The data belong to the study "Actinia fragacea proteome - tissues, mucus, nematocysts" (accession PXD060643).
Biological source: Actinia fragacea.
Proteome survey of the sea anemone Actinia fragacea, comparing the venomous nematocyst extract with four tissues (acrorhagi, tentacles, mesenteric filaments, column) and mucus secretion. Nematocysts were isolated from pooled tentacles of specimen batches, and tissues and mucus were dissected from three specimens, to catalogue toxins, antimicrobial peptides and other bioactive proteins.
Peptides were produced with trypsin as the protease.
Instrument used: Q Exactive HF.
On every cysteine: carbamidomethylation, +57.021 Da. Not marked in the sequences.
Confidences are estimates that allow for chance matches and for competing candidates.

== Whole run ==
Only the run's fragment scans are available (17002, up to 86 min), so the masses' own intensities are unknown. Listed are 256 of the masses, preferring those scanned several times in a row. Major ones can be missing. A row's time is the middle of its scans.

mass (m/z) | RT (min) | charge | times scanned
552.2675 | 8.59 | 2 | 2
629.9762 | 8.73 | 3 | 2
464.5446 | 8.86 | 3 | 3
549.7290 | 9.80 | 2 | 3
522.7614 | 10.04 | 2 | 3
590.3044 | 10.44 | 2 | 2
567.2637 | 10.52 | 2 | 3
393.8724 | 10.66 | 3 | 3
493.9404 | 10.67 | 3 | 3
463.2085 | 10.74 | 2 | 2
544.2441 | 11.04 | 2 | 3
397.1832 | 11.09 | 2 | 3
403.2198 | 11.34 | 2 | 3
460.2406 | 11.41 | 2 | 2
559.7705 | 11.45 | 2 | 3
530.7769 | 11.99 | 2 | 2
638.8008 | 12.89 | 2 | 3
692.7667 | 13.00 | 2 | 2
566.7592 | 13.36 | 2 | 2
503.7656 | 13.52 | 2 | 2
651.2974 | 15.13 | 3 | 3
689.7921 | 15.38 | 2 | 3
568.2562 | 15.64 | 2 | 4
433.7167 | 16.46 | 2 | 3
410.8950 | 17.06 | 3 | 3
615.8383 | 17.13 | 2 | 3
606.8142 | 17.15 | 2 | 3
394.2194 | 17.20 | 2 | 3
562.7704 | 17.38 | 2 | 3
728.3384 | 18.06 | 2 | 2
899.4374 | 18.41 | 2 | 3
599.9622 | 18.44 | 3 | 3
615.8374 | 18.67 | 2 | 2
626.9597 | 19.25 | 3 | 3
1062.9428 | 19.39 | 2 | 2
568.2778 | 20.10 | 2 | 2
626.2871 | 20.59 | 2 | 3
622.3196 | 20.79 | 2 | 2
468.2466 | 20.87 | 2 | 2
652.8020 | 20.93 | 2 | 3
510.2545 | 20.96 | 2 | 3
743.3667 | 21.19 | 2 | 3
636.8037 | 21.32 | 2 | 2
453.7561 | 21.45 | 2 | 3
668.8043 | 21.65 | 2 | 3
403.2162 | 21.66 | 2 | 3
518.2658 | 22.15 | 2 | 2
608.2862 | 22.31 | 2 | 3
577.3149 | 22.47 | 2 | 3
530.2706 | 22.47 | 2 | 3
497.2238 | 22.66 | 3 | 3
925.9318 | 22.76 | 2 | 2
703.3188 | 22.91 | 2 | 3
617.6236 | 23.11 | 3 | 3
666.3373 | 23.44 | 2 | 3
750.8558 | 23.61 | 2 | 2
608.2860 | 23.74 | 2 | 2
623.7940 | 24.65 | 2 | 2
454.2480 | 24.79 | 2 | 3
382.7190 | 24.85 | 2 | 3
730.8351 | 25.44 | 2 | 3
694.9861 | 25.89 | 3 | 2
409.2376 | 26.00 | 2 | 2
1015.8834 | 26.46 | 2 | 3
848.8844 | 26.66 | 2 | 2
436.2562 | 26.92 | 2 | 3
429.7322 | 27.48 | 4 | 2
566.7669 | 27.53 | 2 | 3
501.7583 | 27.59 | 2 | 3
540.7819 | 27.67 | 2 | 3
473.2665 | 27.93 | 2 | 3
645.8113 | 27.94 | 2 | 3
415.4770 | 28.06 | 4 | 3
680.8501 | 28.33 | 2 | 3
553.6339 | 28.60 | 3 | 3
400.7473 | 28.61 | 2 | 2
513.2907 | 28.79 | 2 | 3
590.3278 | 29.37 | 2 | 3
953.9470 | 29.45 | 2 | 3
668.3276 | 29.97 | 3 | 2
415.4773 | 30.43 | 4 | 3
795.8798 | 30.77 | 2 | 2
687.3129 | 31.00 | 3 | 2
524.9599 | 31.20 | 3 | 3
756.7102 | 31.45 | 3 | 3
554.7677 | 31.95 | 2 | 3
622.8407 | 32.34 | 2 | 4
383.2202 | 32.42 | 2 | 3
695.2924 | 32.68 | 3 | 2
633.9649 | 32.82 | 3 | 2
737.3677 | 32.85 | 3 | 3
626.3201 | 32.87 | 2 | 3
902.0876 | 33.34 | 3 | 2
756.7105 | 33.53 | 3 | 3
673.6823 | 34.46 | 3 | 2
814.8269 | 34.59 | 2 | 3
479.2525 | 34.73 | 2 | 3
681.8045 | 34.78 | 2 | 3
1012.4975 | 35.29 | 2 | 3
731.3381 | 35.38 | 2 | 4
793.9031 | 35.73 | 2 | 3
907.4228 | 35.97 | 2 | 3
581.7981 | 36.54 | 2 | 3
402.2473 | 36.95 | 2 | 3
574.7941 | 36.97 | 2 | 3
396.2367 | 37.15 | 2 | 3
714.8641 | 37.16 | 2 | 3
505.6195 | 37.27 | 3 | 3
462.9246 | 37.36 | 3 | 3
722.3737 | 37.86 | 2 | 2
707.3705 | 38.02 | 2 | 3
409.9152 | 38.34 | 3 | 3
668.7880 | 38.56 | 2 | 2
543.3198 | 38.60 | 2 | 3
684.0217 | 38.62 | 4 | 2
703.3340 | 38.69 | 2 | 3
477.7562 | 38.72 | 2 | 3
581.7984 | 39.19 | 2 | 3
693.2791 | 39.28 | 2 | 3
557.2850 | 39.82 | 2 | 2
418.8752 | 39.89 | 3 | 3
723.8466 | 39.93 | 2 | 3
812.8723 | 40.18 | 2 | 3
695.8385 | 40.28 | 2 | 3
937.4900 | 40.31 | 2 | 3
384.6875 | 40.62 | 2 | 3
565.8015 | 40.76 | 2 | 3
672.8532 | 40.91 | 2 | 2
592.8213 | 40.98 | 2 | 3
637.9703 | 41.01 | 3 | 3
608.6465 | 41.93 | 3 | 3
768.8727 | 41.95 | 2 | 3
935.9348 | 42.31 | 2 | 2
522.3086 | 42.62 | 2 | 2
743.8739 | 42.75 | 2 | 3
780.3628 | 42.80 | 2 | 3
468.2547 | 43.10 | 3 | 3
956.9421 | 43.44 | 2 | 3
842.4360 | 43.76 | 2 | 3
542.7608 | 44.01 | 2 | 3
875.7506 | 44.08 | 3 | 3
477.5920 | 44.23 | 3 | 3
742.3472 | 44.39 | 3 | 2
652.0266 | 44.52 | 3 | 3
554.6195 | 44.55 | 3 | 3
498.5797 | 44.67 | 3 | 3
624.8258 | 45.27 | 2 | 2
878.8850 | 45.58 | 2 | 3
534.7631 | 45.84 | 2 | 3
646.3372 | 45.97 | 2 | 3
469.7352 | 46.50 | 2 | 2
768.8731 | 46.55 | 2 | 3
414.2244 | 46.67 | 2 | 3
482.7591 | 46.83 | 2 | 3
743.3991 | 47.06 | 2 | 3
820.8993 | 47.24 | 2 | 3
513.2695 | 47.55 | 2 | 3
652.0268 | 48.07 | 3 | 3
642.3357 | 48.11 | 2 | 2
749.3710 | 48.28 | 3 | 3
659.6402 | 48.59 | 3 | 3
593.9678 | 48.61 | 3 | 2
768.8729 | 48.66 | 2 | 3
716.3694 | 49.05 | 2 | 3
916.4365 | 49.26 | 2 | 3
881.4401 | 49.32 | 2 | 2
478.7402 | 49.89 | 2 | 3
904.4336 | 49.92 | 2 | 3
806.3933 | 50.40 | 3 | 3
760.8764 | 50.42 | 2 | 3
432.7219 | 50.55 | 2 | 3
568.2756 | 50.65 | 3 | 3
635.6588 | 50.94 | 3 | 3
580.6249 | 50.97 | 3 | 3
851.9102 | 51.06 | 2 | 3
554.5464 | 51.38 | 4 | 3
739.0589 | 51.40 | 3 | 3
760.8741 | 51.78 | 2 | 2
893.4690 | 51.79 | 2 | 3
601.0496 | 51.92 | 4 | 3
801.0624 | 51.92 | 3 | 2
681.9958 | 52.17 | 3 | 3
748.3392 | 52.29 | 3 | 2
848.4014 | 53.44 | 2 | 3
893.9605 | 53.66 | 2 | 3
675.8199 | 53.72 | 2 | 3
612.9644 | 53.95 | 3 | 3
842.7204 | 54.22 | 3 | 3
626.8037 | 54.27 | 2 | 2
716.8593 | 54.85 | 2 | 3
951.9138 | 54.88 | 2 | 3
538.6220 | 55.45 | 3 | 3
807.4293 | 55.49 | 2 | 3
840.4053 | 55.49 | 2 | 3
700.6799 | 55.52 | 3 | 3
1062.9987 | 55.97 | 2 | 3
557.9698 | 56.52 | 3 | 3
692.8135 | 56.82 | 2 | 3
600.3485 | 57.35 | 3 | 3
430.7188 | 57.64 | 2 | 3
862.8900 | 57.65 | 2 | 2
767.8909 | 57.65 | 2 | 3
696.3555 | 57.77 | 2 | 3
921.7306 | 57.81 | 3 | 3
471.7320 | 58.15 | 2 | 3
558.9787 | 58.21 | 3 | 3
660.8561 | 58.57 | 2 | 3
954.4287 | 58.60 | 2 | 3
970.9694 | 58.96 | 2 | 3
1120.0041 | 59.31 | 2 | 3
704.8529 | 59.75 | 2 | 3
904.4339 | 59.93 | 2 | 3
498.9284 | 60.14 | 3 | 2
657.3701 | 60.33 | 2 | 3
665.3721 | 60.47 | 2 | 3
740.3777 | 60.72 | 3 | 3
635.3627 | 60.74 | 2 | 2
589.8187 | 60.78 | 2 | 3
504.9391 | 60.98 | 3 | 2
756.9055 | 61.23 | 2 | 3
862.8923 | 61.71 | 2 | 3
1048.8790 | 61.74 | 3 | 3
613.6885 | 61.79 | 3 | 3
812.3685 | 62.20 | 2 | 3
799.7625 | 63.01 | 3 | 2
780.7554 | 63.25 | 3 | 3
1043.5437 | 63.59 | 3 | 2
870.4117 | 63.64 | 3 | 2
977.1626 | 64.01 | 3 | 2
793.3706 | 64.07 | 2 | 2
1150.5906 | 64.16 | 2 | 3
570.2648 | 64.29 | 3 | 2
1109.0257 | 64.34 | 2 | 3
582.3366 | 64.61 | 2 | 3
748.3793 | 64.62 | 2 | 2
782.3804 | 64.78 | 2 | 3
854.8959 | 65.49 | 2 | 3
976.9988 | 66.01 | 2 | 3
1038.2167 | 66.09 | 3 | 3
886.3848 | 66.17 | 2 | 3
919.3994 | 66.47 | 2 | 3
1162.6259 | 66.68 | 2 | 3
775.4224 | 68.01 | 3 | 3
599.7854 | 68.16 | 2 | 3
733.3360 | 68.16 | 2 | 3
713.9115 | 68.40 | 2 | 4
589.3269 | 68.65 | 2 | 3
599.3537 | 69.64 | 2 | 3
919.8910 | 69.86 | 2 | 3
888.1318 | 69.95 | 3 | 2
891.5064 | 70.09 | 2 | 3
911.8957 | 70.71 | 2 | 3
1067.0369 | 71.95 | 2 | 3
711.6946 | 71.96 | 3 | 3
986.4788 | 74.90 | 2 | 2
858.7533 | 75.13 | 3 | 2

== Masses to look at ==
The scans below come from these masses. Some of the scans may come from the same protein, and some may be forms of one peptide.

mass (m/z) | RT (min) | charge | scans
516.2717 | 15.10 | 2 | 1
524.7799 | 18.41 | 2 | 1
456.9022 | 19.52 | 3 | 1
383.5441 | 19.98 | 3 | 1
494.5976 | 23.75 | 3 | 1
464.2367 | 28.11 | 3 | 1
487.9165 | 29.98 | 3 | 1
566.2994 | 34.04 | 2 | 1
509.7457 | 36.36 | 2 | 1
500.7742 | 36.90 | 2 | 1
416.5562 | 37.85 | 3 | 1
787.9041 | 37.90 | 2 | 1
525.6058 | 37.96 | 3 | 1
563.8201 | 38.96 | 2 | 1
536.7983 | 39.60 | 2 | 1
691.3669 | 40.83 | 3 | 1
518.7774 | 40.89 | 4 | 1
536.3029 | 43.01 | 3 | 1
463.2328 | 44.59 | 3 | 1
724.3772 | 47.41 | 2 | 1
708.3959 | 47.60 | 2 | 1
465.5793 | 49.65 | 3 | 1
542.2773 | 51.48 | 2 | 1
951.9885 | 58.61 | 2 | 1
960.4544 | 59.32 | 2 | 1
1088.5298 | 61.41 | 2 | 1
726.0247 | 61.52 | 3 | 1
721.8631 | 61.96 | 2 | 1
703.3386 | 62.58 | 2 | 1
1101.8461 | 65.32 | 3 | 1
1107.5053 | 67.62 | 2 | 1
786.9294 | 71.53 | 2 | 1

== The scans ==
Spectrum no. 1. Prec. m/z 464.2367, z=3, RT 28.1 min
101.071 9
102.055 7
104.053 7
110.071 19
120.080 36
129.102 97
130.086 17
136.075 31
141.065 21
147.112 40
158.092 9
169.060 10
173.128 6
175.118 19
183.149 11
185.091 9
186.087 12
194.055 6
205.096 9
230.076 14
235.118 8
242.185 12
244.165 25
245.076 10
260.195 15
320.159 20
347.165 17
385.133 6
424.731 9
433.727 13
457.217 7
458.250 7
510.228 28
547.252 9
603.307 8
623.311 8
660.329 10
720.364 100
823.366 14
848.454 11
Candidate peptides:
- ANDELKPLYGDR | 99%
Peaks accounted for: 720.364 (y6) | 136.075 (imm. Y) | 510.228 (y4) | 175.118 (y1) | 347.165 (y3) | 186.087 (b2) | 848.454 (y7) | 169.060 (b2-NH3) | 660.329 (y11++) | 424.731 (y7++) | 158.092 (a2) | 603.307 (y10++) | 623.311 (y5) | 102.055 (imm. E)

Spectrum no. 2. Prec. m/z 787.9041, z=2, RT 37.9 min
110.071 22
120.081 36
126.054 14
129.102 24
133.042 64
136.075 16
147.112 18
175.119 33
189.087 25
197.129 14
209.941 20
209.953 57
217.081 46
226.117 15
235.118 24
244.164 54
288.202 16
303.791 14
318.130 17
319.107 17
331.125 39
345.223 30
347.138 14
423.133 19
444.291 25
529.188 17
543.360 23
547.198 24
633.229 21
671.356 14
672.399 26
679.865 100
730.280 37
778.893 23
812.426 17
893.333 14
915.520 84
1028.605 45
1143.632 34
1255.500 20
Candidate peptides:
- SETNDLKDEVVGLR | 99%
Peaks accounted for: 679.865 (y12++) | 915.520 (y8) | 217.081 (b2) | 1028.605 (y9) | 331.125 (int. TND) | 1143.632 (y10) | 175.119 (y1) | 345.223 (y3) | 672.399 (y6) | 444.291 (y4) | 189.087 (a2) | 547.198 (b5) | 778.893 (parent-H2O++) | 543.360 (y5) | 529.188 (b5-H2O) | 318.130 (b3) | 288.202 (y2) | 671.356 (y12-NH3++)

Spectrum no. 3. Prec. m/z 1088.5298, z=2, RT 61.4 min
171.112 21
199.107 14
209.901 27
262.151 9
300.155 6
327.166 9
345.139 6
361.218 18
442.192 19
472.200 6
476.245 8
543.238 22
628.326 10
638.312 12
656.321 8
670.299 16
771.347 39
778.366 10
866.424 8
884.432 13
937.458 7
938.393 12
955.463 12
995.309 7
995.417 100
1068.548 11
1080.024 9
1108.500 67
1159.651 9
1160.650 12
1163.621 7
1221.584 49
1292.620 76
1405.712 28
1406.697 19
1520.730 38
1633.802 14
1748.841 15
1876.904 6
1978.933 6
Candidate peptides:
- TPTQDLDIALLGCSSQDVSR | 99%
Peaks accounted for: 995.417 (y9) | 1292.620 (y12) | 1108.500 (y10) | 1221.584 (y11) | 771.347 (b7) | 1520.730 (y14) | 1405.712 (y13) | 543.238 (b5) | 171.112 (a2) | 442.192 (int. PTQD) | 361.218 (y3) | 670.299 (int. PTQDLD) | 1748.841 (y16) | 1633.802 (y15) | 199.107 (b2) | 884.432 (b8) | 955.463 (b9) | 938.393 (y8) | 638.312 (b6-H2O) | 1068.548 (b10) | 778.366 (y7) | 628.326 (a6) | 327.166 (int. PTQ) | 1080.024 (parent-NH3++) | 262.151 (y2) | 476.245 (y4) | 866.424 (b8-H2O) | 656.321 (b6) | 937.458 (b9-H2O) | 1163.621 (b11-H2O) | 300.155 (b3) | 345.139 (int. TQD) | 472.200 (int. QDLD) | 1876.904 (y17)

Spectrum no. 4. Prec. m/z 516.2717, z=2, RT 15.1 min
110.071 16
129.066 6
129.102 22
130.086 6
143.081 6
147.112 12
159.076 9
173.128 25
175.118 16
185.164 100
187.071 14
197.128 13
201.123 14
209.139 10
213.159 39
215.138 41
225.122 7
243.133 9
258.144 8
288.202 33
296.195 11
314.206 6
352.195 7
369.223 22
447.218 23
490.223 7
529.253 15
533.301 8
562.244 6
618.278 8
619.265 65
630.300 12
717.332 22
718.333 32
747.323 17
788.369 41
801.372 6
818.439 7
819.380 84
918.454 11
Candidate peptides:
- IVTVGDGNEK | 99%
Peaks accounted for: 185.164 (a2) | 819.380 (y8) | 619.265 (y6) | 213.159 (b2) | 718.333 (y7) | 173.128 (int. VT-CO) | 447.218 (y4) | 129.102 (y1-H2O) | 201.123 (int. VT) | 147.112 (y1) | 918.454 (y9) | 296.195 (b3-H2O) | 258.144 (y2-H2O) | 314.206 (b3) | 801.372 (y8-H2O) | 130.086 (y1-NH3) | 562.244 (y5)

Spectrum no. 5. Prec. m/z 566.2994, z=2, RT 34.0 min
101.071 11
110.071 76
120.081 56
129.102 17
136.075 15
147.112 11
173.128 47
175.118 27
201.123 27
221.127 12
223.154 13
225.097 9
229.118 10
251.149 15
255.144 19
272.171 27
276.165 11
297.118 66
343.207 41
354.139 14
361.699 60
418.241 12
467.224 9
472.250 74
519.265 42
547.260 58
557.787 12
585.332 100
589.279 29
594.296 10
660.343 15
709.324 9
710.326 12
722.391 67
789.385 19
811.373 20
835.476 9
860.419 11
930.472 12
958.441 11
Candidate peptides:
- (pyro)-QGQLHIEAPR | 99%
Peaks accounted for: 585.332 (y5) | 110.071 (imm. H) | 472.250 (y4) | 722.391 (y6) | 297.118 (b3) | 361.699 (y6++) | 547.260 (b5) | 519.265 (a5) | 343.207 (y3) | 272.171 (y2) | 175.118 (y1) | 789.385 (b7) | 255.144 (y2-NH3) | 660.343 (b6) | 251.149 (int. LH) | 223.154 (int. LH-CO) | 418.241 (y7++) | 557.787 (parent-NH3++) | 101.071 (imm. Q) | 860.419 (b8) | 835.476 (y7)

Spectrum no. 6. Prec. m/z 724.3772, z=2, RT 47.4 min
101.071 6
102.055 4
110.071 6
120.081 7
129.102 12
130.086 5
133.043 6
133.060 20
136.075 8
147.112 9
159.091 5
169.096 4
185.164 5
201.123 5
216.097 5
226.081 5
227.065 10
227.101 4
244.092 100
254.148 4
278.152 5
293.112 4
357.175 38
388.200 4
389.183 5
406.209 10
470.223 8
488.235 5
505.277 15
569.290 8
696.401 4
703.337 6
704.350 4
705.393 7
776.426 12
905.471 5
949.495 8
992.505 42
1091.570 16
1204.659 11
Candidate peptides:
- DQLVSEATVVQMK | 99%
Peaks accounted for: 244.092 (b2) | 992.505 (y9) | 357.175 (b3) | 1091.570 (y10) | 505.277 (y4) | 776.426 (y7) | 129.102 (y1-H2O) | 1204.659 (y11) | 406.209 (y3) | 227.065 (b2-NH3) | 147.112 (y1) | 705.393 (y6) | 101.071 (imm. Q) | 905.471 (y8) | 216.097 (a2) | 130.086 (y1-NH3) | 201.123 (int. TV) | 278.152 (y2) | 389.183 (y3-NH3) | 226.081 (b2-H2O) | 102.055 (imm. E) | 388.200 (y3-H2O)

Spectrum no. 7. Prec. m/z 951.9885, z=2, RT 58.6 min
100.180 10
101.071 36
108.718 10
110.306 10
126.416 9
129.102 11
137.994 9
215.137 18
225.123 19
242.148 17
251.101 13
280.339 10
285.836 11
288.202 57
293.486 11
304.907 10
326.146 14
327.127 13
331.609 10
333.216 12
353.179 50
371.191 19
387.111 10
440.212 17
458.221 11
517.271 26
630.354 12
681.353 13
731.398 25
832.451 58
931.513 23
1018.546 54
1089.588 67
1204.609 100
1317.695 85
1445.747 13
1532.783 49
Candidate peptides:
- ELQSQLDASVTTINDLR | 99%
Peaks accounted for: 1204.609 (y11) | 1317.695 (y12) | 1089.588 (y10) | 832.451 (y7) | 288.202 (y2) | 1018.546 (y9) | 353.179 (b3-H2O) | 1532.783 (y14) | 101.071 (imm. Q) | 517.271 (y4) | 731.398 (y6) | 931.513 (y8) | 371.191 (b3) | 225.123 (b2-H2O) | 215.137 (a2) | 440.212 (b4-H2O) | 242.148 (int. LQ) | 1445.747 (y13) | 681.353 (b6-H2O) | 630.354 (y5) | 458.221 (b4)

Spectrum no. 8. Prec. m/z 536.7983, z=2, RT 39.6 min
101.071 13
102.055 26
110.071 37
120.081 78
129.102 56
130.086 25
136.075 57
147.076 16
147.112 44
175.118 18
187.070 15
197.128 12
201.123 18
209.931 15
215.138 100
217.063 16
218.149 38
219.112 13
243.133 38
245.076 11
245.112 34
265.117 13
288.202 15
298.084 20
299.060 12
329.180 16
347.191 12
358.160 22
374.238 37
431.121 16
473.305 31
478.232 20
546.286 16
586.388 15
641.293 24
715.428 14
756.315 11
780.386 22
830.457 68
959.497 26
Candidate peptides:
- LEDEIVNLK | 99%
Peaks accounted for: 215.138 (a2) | 830.457 (y7) | 129.102 (y1-H2O) | 147.112 (y1) | 243.133 (b2) | 374.238 (y3) | 473.305 (y4) | 102.055 (imm. E) | 959.497 (y8) | 130.086 (y1-NH3) | 358.160 (b3) | 586.388 (y5) | 715.428 (y6)

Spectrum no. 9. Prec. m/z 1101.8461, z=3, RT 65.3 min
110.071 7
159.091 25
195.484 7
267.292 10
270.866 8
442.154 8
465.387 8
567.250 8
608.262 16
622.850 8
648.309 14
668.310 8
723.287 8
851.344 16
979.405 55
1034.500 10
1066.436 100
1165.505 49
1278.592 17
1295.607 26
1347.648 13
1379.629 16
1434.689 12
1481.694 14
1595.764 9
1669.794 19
Candidate peptides:
- FAHPQSPVTCVAWLDNTTLVSGAQDCCLR | 90%
Peaks accounted for: 1066.436 (y9) | 979.405 (y8) | 1165.505 (y10) | 1295.607 (b12) | 159.091 (imm. W) | 1278.592 (y11) | 608.262 (y4) | 851.344 (y6) | 1379.629 (y12) | 1481.694 (b13) | 648.309 (b12++) | 668.310 (b6) | 723.287 (y5) | 110.071 (imm. H)

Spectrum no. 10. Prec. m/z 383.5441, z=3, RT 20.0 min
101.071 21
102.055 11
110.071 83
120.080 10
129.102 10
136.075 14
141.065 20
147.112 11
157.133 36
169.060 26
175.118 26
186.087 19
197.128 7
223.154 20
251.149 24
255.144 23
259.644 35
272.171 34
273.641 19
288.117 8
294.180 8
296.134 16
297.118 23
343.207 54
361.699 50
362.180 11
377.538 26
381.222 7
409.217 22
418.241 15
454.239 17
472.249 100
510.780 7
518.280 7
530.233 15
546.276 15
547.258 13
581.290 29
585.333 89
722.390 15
Against scan 5, the neutral mass is about 17.03 Da heavier. Shared peaks include that scan's y1, y2, y3, y4, y5, y6, y6++ and y7++.
Candidate peptides:
- QGQLHIEAPR | 99%
Peaks accounted for: 472.249 (y4) | 585.333 (y5) | 110.071 (imm. H) | 343.207 (y3) | 361.699 (y6++) | 272.171 (y2) | 377.538 (parent-H2O+++) | 175.118 (y1) | 169.060 (b2-NH3) | 251.149 (int. LH) | 297.118 (b3-NH3) | 255.144 (y2-NH3) | 409.217 (b4-H2O) | 101.071 (a1) | 223.154 (int. LH-CO) | 273.641 (b5-H2O++) | 186.087 (b2) | 454.239 (y4-H2O) | 296.134 (b3-H2O) | 722.390 (y6) | 546.276 (b5-H2O) | 418.241 (y7++) | 547.258 (b5-NH3) | 102.055 (imm. E) | 510.780 (y9++)

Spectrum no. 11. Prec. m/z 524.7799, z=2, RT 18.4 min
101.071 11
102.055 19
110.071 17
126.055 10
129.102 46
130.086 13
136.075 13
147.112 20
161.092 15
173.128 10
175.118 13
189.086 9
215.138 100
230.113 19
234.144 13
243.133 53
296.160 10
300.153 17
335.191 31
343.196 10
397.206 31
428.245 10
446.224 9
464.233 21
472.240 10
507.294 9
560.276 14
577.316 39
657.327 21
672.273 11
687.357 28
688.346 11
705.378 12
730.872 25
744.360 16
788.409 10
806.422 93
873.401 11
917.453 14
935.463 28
Candidate peptides:
- LETQLETSK | 99%
Peaks accounted for: 215.138 (a2) | 806.422 (y7) | 243.133 (b2) | 129.102 (y1-H2O) | 577.316 (y5) | 335.191 (y3) | 687.357 (y6-H2O) | 935.463 (y8) | 464.233 (y4) | 147.112 (y1) | 230.113 (int. TQ) | 102.055 (imm. E) | 161.092 (int. TS-CO) | 917.453 (y8-H2O) | 130.086 (y1-NH3) | 234.144 (y2) | 705.378 (y6) | 101.071 (imm. Q) | 688.346 (y6-NH3) | 343.196 (int. TQL) | 788.409 (y7-H2O) | 472.240 (b4) | 189.086 (int. TS) | 446.224 (y4-H2O)

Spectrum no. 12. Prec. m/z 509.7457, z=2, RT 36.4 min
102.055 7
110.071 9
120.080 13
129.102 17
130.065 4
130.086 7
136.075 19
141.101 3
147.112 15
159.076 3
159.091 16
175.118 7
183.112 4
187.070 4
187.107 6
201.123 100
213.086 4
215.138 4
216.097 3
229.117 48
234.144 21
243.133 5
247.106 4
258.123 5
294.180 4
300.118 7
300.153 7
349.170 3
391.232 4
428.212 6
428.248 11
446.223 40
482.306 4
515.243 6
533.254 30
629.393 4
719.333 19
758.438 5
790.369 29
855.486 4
Candidate peptides:
- DLAWSPDSK | 99%
Peaks accounted for: 201.123 (a2) | 229.117 (b2) | 446.223 (y4) | 533.254 (y5) | 790.369 (y7) | 234.144 (y2) | 719.333 (y6) | 129.102 (y1-H2O) | 159.091 (imm. W) | 147.112 (y1) | 130.086 (y1-NH3) | 300.118 (int. SPD) | 300.153 (b3) | 428.212 (y4-H2O) | 515.243 (y5-H2O) | 258.123 (y5-H2O++) | 213.086 (int. PD) | 349.170 (y3)

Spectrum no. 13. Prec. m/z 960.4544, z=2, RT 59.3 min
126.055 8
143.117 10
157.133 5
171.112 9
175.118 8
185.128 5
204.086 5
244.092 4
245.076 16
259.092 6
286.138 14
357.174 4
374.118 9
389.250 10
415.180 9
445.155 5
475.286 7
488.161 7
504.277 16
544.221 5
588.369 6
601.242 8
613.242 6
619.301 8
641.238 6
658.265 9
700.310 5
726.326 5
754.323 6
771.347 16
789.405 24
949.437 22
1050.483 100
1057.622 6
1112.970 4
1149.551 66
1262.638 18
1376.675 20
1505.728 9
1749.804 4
Candidate peptides:
- AVDEENLVTCGLDDTIR | 99%
Peaks accounted for: 1050.483 (y9) | 1149.551 (y10) | 789.405 (y7) | 949.437 (y8) | 1376.675 (y12) | 1262.638 (y11) | 245.076 (int. DE) | 504.277 (y4) | 771.347 (b7) | 286.138 (b3) | 143.117 (a2) | 389.250 (y3) | 415.180 (b4) | 171.112 (b2) | 1505.728 (y13) | 374.118 (int. DEE) | 658.265 (b6) | 175.118 (y1) | 619.301 (y5) | 488.161 (int. DEEN) | 754.323 (b7-NH3) | 641.238 (b6-NH3) | 259.092 (int. EE) | 544.221 (b5) | 244.092 (int. EN) | 1749.804 (y15) | 357.174 (int. ENL)

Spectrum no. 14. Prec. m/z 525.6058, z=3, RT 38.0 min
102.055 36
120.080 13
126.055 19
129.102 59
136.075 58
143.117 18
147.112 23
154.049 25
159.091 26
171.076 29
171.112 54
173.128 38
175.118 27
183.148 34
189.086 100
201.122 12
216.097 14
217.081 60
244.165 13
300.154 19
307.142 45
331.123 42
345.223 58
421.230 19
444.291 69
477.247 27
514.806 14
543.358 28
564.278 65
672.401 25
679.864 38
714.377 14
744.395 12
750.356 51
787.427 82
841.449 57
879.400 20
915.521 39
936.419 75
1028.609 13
Same neutral mass as scan 2, at another charge and at about the same time. Shared peaks include scan 2's y1, y3, y4, y5, y6, y8, y9 and y12++.
Candidate peptides:
- SETNDLKDEVVGLR | 99%
Peaks accounted for: 189.086 (a2) | 787.427 (y7) | 444.291 (y4) | 217.081 (b2) | 345.223 (y3) | 331.123 (int. TND) | 915.521 (y8) | 679.864 (y12++) | 102.055 (imm. E) | 543.358 (y5) | 175.118 (y1) | 672.401 (y6) | 514.806 (y9++) | 1028.609 (y9)

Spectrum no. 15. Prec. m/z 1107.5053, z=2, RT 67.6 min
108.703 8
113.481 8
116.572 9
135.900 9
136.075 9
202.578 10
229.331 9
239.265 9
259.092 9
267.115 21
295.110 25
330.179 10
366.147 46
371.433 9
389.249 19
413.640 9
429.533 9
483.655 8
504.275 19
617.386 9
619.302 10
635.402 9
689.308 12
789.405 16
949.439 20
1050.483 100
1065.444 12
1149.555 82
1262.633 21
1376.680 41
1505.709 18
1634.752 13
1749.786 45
Relative to scan 13, the neutral mass is about 294.10 Da heavier. Recurring here: scan 13's y7, y8, y9, y10, y11, y12, y13 and y15. Shifted by that mass: that scan's b7 to 1065.444 (b9 here).
Candidate peptides:
- YMAVDEENLVTCGLDDTIR | 99%
Peaks accounted for: 1050.483 (y9) | 1149.555 (y10) | 366.147 (b3) | 1749.786 (y15) | 1376.680 (y12) | 295.110 (b2) | 267.115 (a2) | 1262.633 (y11) | 949.439 (y8) | 389.249 (y3) | 504.275 (y4) | 1505.709 (y13) | 789.405 (y7) | 1634.752 (y14) | 1065.444 (b9) | 619.302 (y5) | 136.075 (imm. Y) | 259.092 (int. EE)

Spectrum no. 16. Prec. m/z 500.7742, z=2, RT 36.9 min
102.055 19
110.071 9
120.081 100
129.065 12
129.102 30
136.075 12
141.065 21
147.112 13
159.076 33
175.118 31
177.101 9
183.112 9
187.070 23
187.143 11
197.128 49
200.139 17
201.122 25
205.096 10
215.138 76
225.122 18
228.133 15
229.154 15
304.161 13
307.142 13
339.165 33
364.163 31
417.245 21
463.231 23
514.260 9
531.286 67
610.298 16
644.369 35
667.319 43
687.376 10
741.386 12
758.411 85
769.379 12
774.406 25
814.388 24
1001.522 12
Candidate peptides:
- EINLNLER | 99%
Peaks accounted for: 758.411 (y6) | 215.138 (a2) | 531.286 (y4) | 644.369 (y5) | 339.165 (b3-H2O) | 175.118 (y1) | 417.245 (y3) | 102.055 (a1) | 225.122 (b2-H2O) | 200.139 (int. IN-CO) | 228.133 (int. IN) | 304.161 (y2) | 741.386 (y6-NH3) | 514.260 (y4-NH3)
Apparently also in the isolation window: GEFGFVGCK [z=2] - 147.112 (y1) | 187.070 (b2) | 307.142 (y2) | 364.163 (y3) | 463.231 (y4) | 610.298 (y5) | 667.319 (y6) | 814.388 (y7)

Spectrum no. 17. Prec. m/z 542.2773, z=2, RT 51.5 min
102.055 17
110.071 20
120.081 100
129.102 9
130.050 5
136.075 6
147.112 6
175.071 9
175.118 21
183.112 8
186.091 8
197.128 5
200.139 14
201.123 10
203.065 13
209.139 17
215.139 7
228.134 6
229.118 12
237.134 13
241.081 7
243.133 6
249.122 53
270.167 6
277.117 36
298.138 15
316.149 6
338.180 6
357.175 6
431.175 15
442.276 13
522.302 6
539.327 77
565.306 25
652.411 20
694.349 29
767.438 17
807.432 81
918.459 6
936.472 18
Candidate peptides:
- FELENLYR | 99%
Peaks accounted for: 120.081 (imm. F) | 807.432 (y6) | 249.122 (a2) | 277.117 (b2) | 694.349 (y5) | 565.306 (y4) | 175.118 (y1) | 936.472 (y7) | 102.055 (imm. E) | 200.139 (int. NL-CO) | 215.139 (int. EL-CO) | 918.459 (y7-H2O) | 338.180 (y2) | 357.175 (int. LEN) | 136.075 (imm. Y) | 228.134 (int. NL) | 243.133 (int. EL)

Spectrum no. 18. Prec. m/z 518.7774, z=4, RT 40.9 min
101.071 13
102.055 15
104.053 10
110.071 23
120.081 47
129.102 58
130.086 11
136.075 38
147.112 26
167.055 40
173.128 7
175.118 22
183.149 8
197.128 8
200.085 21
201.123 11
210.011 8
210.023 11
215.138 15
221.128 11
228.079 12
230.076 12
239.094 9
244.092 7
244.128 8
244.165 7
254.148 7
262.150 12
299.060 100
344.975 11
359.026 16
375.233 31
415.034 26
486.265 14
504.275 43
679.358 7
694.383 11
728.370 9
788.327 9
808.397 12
Candidate peptides:
- LKEEIDQLKEDNIELSR | 90%
Peaks accounted for: 504.275 (y4) | 375.233 (y3) | 175.118 (y1) | 102.055 (imm. E) | 486.265 (y4-H2O) | 101.071 (imm. Q) | 262.150 (y2) | 244.128 (y4-NH3++)

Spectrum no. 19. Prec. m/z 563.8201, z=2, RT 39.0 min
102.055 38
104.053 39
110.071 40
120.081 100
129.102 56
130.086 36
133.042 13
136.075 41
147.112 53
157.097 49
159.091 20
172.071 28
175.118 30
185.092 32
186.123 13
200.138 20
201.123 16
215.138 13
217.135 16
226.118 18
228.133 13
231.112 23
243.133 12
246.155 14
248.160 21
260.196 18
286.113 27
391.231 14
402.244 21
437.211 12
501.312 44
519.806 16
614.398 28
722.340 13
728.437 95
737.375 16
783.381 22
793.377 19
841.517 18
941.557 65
Candidate peptides: no peptide assigned

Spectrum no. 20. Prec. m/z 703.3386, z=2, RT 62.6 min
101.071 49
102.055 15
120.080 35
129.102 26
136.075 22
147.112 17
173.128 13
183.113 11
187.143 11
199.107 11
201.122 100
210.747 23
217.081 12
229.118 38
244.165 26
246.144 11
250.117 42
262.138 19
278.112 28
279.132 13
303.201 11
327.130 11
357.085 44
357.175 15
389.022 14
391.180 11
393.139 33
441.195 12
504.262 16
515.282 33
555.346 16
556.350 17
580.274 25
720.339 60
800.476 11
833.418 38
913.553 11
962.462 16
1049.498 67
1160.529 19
Candidate peptides:
- DLQSEISELEDK | 99%
Peaks accounted for: 201.122 (a2) | 1049.498 (y9) | 720.339 (y6) | 101.071 (imm. Q) | 833.418 (y7) | 229.118 (b2) | 129.102 (y1-H2O) | 580.274 (y10-H2O++) | 1160.529 (y10-NH3) | 262.138 (y2) | 147.112 (y1) | 504.262 (y4) | 962.462 (y8) | 102.055 (imm. E) | 357.175 (b3) | 217.081 (int. SE) | 391.180 (y3)

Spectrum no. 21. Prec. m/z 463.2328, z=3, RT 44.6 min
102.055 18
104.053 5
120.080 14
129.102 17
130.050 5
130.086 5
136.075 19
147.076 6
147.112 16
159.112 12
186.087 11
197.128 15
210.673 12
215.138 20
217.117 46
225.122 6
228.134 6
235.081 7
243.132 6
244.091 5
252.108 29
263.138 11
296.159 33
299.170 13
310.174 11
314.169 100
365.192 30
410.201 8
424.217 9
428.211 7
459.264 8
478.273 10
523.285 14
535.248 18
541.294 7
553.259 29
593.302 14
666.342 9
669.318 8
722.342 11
Candidate peptides:
- NHLIDEIENYK | 99%
Peaks accounted for: 365.192 (b3) | 553.259 (y4) | 252.108 (b2) | 136.075 (imm. Y) | 102.055 (imm. E) | 535.248 (y4-H2O) | 129.102 (y1-H2O) | 147.112 (y1) | 593.302 (b5) | 722.342 (b6) | 310.174 (y2) | 478.273 (b4) | 666.342 (y5) | 424.217 (y3) | 235.081 (b2-NH3) | 147.076 (y2-NH3++) | 130.086 (y1-NH3)

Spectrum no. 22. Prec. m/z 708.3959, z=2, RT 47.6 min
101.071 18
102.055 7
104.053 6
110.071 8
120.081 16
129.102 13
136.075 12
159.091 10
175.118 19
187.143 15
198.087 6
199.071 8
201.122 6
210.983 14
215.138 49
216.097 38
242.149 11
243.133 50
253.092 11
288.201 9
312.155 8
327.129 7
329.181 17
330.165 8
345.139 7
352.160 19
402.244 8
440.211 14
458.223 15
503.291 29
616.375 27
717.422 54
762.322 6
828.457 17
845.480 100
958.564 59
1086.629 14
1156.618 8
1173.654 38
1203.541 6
Candidate peptides:
- LESQIQTLTNLR | 99%
Peaks accounted for: 845.480 (y7) | 958.564 (y8) | 717.422 (y6) | 243.133 (b2) | 215.138 (a2) | 1173.654 (y10) | 216.097 (int. SQ) | 503.291 (y4) | 616.375 (y5) | 175.118 (y1) | 101.071 (imm. Q) | 329.181 (int. SQI) | 828.457 (y7-NH3) | 458.223 (b4) | 1086.629 (y9) | 440.211 (b4-H2O) | 242.149 (int. QI) | 288.201 (y2) | 330.165 (b3) | 312.155 (b3-H2O) | 1156.618 (y10-NH3) | 402.244 (y3) | 345.139 (int. ESQ) | 327.129 (int. ESQ-H2O) | 102.055 (imm. E) | 198.087 (int. SQ-H2O)

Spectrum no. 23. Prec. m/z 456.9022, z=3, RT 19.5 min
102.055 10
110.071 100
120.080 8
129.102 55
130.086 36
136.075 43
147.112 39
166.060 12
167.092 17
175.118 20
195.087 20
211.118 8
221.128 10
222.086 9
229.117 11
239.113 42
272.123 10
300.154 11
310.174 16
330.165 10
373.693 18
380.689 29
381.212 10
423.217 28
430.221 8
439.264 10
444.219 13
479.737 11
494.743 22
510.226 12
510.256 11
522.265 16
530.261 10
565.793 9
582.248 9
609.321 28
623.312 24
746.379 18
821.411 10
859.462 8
Candidate peptides:
- THDGVLHVEAYK | 99%
Peaks accounted for: 110.071 (imm. H) | 129.102 (y1-H2O) | 136.075 (imm. Y) | 239.113 (b2) | 147.112 (y1) | 130.086 (y1-NH3) | 380.689 (b7++) | 423.217 (y11+++) | 609.321 (y5) | 623.312 (b6) | 494.743 (b9++) | 373.693 (y6++) | 746.379 (y6) | 310.174 (y2) | 510.226 (b5) | 229.117 (int. VE) | 300.154 (int. VEA) | 510.256 (y4) | 381.212 (y3) | 272.123 (int. DGV) | 530.261 (b10++) | 102.055 (imm. E) | 565.793 (y10++) | 859.462 (y7) | 211.118 (a2) | 430.221 (b8++)

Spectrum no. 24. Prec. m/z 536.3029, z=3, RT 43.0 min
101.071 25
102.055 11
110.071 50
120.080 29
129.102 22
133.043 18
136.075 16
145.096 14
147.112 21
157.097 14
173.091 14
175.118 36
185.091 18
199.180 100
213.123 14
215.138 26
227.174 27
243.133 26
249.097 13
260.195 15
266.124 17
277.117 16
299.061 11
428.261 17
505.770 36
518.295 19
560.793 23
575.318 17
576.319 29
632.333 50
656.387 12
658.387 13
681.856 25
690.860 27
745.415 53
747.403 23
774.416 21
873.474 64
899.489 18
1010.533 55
Candidate peptides: no reliable match

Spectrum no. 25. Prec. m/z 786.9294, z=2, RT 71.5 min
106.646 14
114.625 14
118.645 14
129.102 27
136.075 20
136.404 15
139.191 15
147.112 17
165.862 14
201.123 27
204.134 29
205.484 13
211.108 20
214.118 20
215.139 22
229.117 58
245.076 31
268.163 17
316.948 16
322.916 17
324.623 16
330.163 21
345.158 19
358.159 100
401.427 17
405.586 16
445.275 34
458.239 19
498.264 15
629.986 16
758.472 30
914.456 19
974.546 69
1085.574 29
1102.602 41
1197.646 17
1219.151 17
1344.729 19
Candidate peptides:
- IDELQDTLSLLQGK | 99%
Peaks accounted for: 358.159 (b3) | 974.546 (y9) | 229.117 (b2) | 1102.602 (y10) | 445.275 (y4) | 245.076 (int. DE) | 758.472 (y7) | 204.134 (y2) | 1085.574 (y10-NH3) | 201.123 (a2) | 129.102 (y1-H2O) | 215.139 (int. TL) | 330.163 (a3) | 211.108 (b2-H2O) | 1344.729 (y12) | 147.112 (y1)

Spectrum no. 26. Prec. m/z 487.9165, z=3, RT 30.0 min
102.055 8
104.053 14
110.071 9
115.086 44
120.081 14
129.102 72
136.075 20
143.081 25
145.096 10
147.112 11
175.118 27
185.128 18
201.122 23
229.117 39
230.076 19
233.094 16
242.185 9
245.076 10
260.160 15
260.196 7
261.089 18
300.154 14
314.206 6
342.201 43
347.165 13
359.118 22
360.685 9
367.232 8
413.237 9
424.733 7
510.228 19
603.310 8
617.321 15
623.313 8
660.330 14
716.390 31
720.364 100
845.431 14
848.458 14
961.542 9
Relative to scan 1, the neutral mass is about 71.04 Da heavier. The peaks in common include scan 1's y3, y4, y5, y6, y7, y7++, y10++ and y11++.
Candidate peptides:
- AANDELKPLYGDR | 99%
Peaks accounted for: 720.364 (y6) | 115.086 (a2) | 175.118 (y1) | 143.081 (b2) | 359.118 (int. NDE) | 136.075 (imm. Y) | 230.076 (int. ND) | 510.228 (y4) | 848.458 (y7) | 660.330 (y11++) | 347.165 (y3) | 245.076 (int. DE) | 242.185 (int. LK) | 360.685 (y6++) | 961.542 (y8) | 603.310 (y10++) | 623.313 (y5) | 102.055 (imm. E) | 424.733 (y7++)

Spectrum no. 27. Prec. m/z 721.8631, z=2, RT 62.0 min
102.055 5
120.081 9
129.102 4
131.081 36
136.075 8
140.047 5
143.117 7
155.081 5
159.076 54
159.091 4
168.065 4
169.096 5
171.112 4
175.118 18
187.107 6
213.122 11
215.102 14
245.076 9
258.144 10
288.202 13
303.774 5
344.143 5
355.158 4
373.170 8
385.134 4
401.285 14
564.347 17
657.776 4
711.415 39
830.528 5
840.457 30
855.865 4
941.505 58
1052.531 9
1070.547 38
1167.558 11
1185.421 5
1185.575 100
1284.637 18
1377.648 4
Candidate peptides:
- SAVDETEFYLLR | 99%
Peaks accounted for: 1185.575 (y9) | 941.505 (y7) | 159.076 (b2) | 711.415 (y5) | 1070.547 (y8) | 131.081 (a2) | 840.457 (y6) | 1284.637 (y10) | 175.118 (y1) | 564.347 (y4) | 215.102 (int. VD) | 401.285 (y3) | 288.202 (y2) | 1167.558 (y9-H2O) | 258.144 (b3) | 245.076 (int. DE) | 1052.531 (y8-H2O) | 120.081 (imm. F) | 136.075 (imm. Y) | 373.170 (b4) | 143.117 (int. AV-CO) | 187.107 (int. VD-CO) | 344.143 (int. VDE) | 102.055 (imm. E) | 355.158 (b4-H2O) | 171.112 (int. AV)

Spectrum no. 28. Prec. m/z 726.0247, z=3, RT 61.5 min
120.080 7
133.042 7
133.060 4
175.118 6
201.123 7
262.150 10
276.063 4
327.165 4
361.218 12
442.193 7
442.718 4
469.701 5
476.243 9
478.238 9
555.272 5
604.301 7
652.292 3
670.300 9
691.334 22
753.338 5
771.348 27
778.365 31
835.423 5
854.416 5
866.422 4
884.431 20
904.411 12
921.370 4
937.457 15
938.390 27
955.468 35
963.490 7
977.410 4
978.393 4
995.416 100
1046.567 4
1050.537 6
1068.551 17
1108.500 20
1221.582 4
The same neutral mass as scan 3, in a different charge state and at about the same time. Recurring here: that scan's y2, y3, y4, y7, y8, y9, y10 and y11.
Candidate peptides:
- TPTQDLDIALLGCSSQDVSR | 99%
Peaks accounted for: 995.416 (y9) | 955.468 (b9) | 778.365 (y7) | 771.348 (b7) | 938.390 (y8) | 691.334 (y6) | 1108.500 (y10) | 884.431 (b8) | 1068.551 (b10) | 937.457 (b9-H2O) | 361.218 (y3) | 262.150 (y2) | 670.300 (int. PTQDLD) | 476.243 (y4) | 604.301 (y5) | 442.193 (int. PTQD) | 133.042 (imm. C(cam)) | 175.118 (y1) | 1050.537 (b10-H2O) | 469.701 (y8++) | 555.272 (int. PTQDL) | 753.338 (b7-H2O) | 977.410 (y9-H2O) | 866.422 (b8-H2O) | 978.393 (y9-NH3) | 1221.582 (y11) | 327.165 (int. PTQ) | 921.370 (y8-NH3)

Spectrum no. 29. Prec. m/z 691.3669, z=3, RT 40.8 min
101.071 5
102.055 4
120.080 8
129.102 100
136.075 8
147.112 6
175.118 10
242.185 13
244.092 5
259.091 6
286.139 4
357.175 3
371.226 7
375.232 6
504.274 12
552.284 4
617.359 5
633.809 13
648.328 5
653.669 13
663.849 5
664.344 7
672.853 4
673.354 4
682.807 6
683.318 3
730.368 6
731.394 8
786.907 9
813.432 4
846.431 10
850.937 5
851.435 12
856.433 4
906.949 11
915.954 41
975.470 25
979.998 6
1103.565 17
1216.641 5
The same neutral mass as scan 18, at another charge and at about the same time. Shared peaks include that scan's y1, y3 and y4.
Candidate peptides:
- LKEEIDQLKEDNIELSR | 99%
Peaks accounted for: 915.954 (y15++) | 975.470 (y8) | 1103.565 (y9) | 653.669 (y16+++) | 242.185 (b2) | 851.435 (y14++) | 504.274 (y4) | 906.949 (y15-H2O++) | 846.431 (y7) | 175.118 (y1) | 786.907 (y13++) | 731.394 (y6) | 664.344 (y11-NH3++) | 371.226 (b3) | 375.232 (y3) | 730.368 (y12++) | 979.998 (y16++) | 259.091 (int. EE) | 617.359 (y5) | 1216.641 (y10) | 663.849 (y11-H2O++) | 244.092 (int. DQ) | 101.071 (imm. Q) | 856.433 (b7) | 102.055 (imm. E) | 673.354 (y11++ 13C) | 552.284 (y9++) | 672.853 (y11++) | 357.175 (int. IDQ)

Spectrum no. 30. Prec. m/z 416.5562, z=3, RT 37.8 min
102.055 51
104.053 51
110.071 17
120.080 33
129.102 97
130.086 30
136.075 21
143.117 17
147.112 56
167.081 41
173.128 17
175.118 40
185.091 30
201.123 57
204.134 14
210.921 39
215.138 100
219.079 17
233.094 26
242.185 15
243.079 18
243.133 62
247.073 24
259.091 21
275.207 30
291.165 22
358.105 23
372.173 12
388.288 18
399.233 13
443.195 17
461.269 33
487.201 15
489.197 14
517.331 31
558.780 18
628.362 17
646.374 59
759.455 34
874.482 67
Candidate peptides:
- LEMDIEELKK | 99%
Peaks accounted for: 215.138 (a2) | 129.102 (y1-H2O) | 874.482 (y7) | 243.133 (b2) | 646.374 (y5) | 147.112 (y1) | 102.055 (imm. E) | 104.053 (imm. M) | 759.455 (y6) | 517.331 (y4) | 130.086 (y1-NH3) | 275.207 (y2) | 247.073 (int. MD) | 259.091 (int. EE) | 388.288 (y3) | 558.780 (y9-H2O++) | 628.362 (y5-H2O) | 219.079 (int. MD-CO) | 487.201 (int. DIEE) | 242.185 (int. LK) | 489.197 (b4) | 372.173 (int. IEE)

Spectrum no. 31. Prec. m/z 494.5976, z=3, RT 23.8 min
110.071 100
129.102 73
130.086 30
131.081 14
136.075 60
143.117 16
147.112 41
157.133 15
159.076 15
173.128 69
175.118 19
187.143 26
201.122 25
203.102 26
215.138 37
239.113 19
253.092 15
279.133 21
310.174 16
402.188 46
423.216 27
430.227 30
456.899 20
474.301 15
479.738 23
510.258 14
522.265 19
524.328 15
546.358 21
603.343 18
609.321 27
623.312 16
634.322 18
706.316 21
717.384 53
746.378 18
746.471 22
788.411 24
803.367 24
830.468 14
Compared with scan 23, the neutral mass is about 113.09 Da heavier. Shared peaks include scan 23's y1, y2, y4, y5, y6 and y11+++. Moved by the same mass: scan 23's b5 to 623.312 (b6 here).
Candidate peptides:
- ITHDGVLHVEAYK | 99%
Peaks accounted for: 110.071 (imm. H) | 129.102 (y1-H2O) | 136.075 (imm. Y) | 147.112 (y1) | 215.138 (b2) | 130.086 (y1-NH3) | 609.321 (y5) | 423.216 (y11+++) | 187.143 (a2) | 456.899 (y12+++) | 634.322 (y11++) | 746.378 (y6) | 310.174 (y2) | 623.312 (b6) | 510.258 (y4)

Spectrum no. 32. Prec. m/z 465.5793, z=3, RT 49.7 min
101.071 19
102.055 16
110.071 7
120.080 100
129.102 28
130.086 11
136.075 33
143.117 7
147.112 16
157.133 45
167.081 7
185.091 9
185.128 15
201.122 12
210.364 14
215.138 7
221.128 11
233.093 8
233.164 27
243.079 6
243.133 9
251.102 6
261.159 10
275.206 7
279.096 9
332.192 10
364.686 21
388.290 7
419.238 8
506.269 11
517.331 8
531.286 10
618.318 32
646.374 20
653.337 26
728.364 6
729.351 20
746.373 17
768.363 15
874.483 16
Against scan 30, this peptide measures about 147.07 Da heavier. The peaks in common include scan 30's y1, y2, y3, y4, y5 and y7.
Candidate peptides:
- FLEMDIEELKK | 99%
Peaks accounted for: 120.080 (imm. F) | 129.102 (y1-H2O) | 233.164 (a2) | 646.374 (y5) | 102.055 (imm. E) | 874.483 (y7) | 147.112 (y1) | 130.086 (y1-NH3) | 261.159 (b2) | 517.331 (y4) | 388.290 (y3) | 275.206 (y2)

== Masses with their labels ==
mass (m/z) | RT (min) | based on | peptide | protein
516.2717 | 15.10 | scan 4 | IVTVGDGNEK | Actin-interacting protein 1 (A0A6P8ICY5)
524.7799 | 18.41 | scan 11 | LETQLETSK | Major antigen-like (A0A6P8ILJ0)
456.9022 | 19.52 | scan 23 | THDGVLHVEAYK | Heat shock protein homolog (A0A6P8ISI5)
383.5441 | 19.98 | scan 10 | QGQLHIEAPR | Heat shock protein homolog (A0A6P8ISI5)
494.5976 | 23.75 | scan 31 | ITHDGVLHVEAYK | Heat shock protein homolog (A0A6P8ISI5)
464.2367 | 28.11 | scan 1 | ANDELKPLYGDR | Major antigen-like (A0A6P8ILJ0)
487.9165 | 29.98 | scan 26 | AANDELKPLYGDR | Major antigen-like (A0A6P8ILJ0)
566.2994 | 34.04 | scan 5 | (pyro)-QGQLHIEAPR | Heat shock protein homolog (A0A6P8ISI5)
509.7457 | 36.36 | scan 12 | DLAWSPDSK | Actin-interacting protein 1 (A0A6P8ICY5)
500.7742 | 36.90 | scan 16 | EINLNLER | Major antigen-like (A0A6P8ILJ0)
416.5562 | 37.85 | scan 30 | LEMDIEELKK | Major antigen-like (A0A6P8ILJ0)
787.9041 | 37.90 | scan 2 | SETNDLKDEVVGLR | Major antigen-like (A0A6P8ILJ0)
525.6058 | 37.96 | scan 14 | SETNDLKDEVVGLR | Major antigen-like (A0A6P8ILJ0)
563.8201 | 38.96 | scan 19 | unlabelled | -
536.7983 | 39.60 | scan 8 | LEDEIVNLK | Major antigen-like (A0A6P8ILJ0)
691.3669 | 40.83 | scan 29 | LKEEIDQLKEDNIELSR | Major antigen-like (A0A6P8ILJ0)
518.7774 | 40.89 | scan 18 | LKEEIDQLKEDNIELSR | Major antigen-like (A0A6P8ILJ0)
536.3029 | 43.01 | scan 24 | unlabelled | -
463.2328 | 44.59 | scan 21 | NHLIDEIENYK | Major antigen-like (A0A6P8ILJ0)
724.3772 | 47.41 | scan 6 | DQLVSEATVVQMK | Major antigen-like (A0A6P8ILJ0)
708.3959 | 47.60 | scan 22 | LESQIQTLTNLR | Major antigen-like (A0A6P8ILJ0)
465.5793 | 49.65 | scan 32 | FLEMDIEELKK | Major antigen-like (A0A6P8ILJ0)
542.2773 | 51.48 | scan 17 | FELENLYR | Major antigen-like (A0A6P8ILJ0)
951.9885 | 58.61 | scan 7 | ELQSQLDASVTTINDLR | Major antigen-like (A0A6P8ILJ0)
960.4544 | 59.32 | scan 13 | AVDEENLVTCGLDDTIR | Actin-interacting protein 1 (A0A6P8ICY5)
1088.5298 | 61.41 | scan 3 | TPTQDLDIALLGCSSQDVSR | Heat shock protein homolog (A0A6P8ISI5)
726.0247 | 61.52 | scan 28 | TPTQDLDIALLGCSSQDVSR | Heat shock protein homolog (A0A6P8ISI5)
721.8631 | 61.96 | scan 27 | SAVDETEFYLLR | Major antigen-like (A0A6P8ILJ0)
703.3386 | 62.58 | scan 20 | DLQSEISELEDK | Major antigen-like (A0A6P8ILJ0)
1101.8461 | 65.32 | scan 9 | FAHPQSPVTCVAWLDNTTLVSGAQDCCLR | Actin-interacting protein 1 (A0A6P8ICY5)
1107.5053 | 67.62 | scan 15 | YMAVDEENLVTCGLDDTIR | Actin-interacting protein 1 (A0A6P8ICY5)
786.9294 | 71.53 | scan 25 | IDELQDTLSLLQGK | Major antigen-like (A0A6P8ILJ0)

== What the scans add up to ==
- Scans 1, 2, 6, 7, 8, 11, 14, 16, 17, 18, 20, 21, 22, 25, 26, 27, 29, 30 and 32: 17 peptides of Major antigen-like (LOC116302482, A0A6P8ILJ0, Actinia tenebrosa). These scans cover residues 187-198, 450-466, 521-532, 813-825, 856-866, 955-963, 1230-1237, 1384-1394, 1407-1423, 1577-1590, 1644-1656, 1845-1852, 1885-1893, 2116-2129 and 2625-2636 of its 3603 residues.
- Scans 3, 5, 10, 23, 28 and 31: 4 peptides of Heat shock protein homolog (LOC116303828, A0A6P8ISI5, Actinia tenebrosa). These scans cover residues 68-100 and 170-179 of its 196 residues.
- Scans 4, 9, 12, 13 and 15: 5 peptides of Actin-interacting protein 1 (LOC116298675, A0A6P8ICY5, Actinia tenebrosa). These scans cover residues 107-115, 117-126, 371-389 and 573-601 of its 607 residues.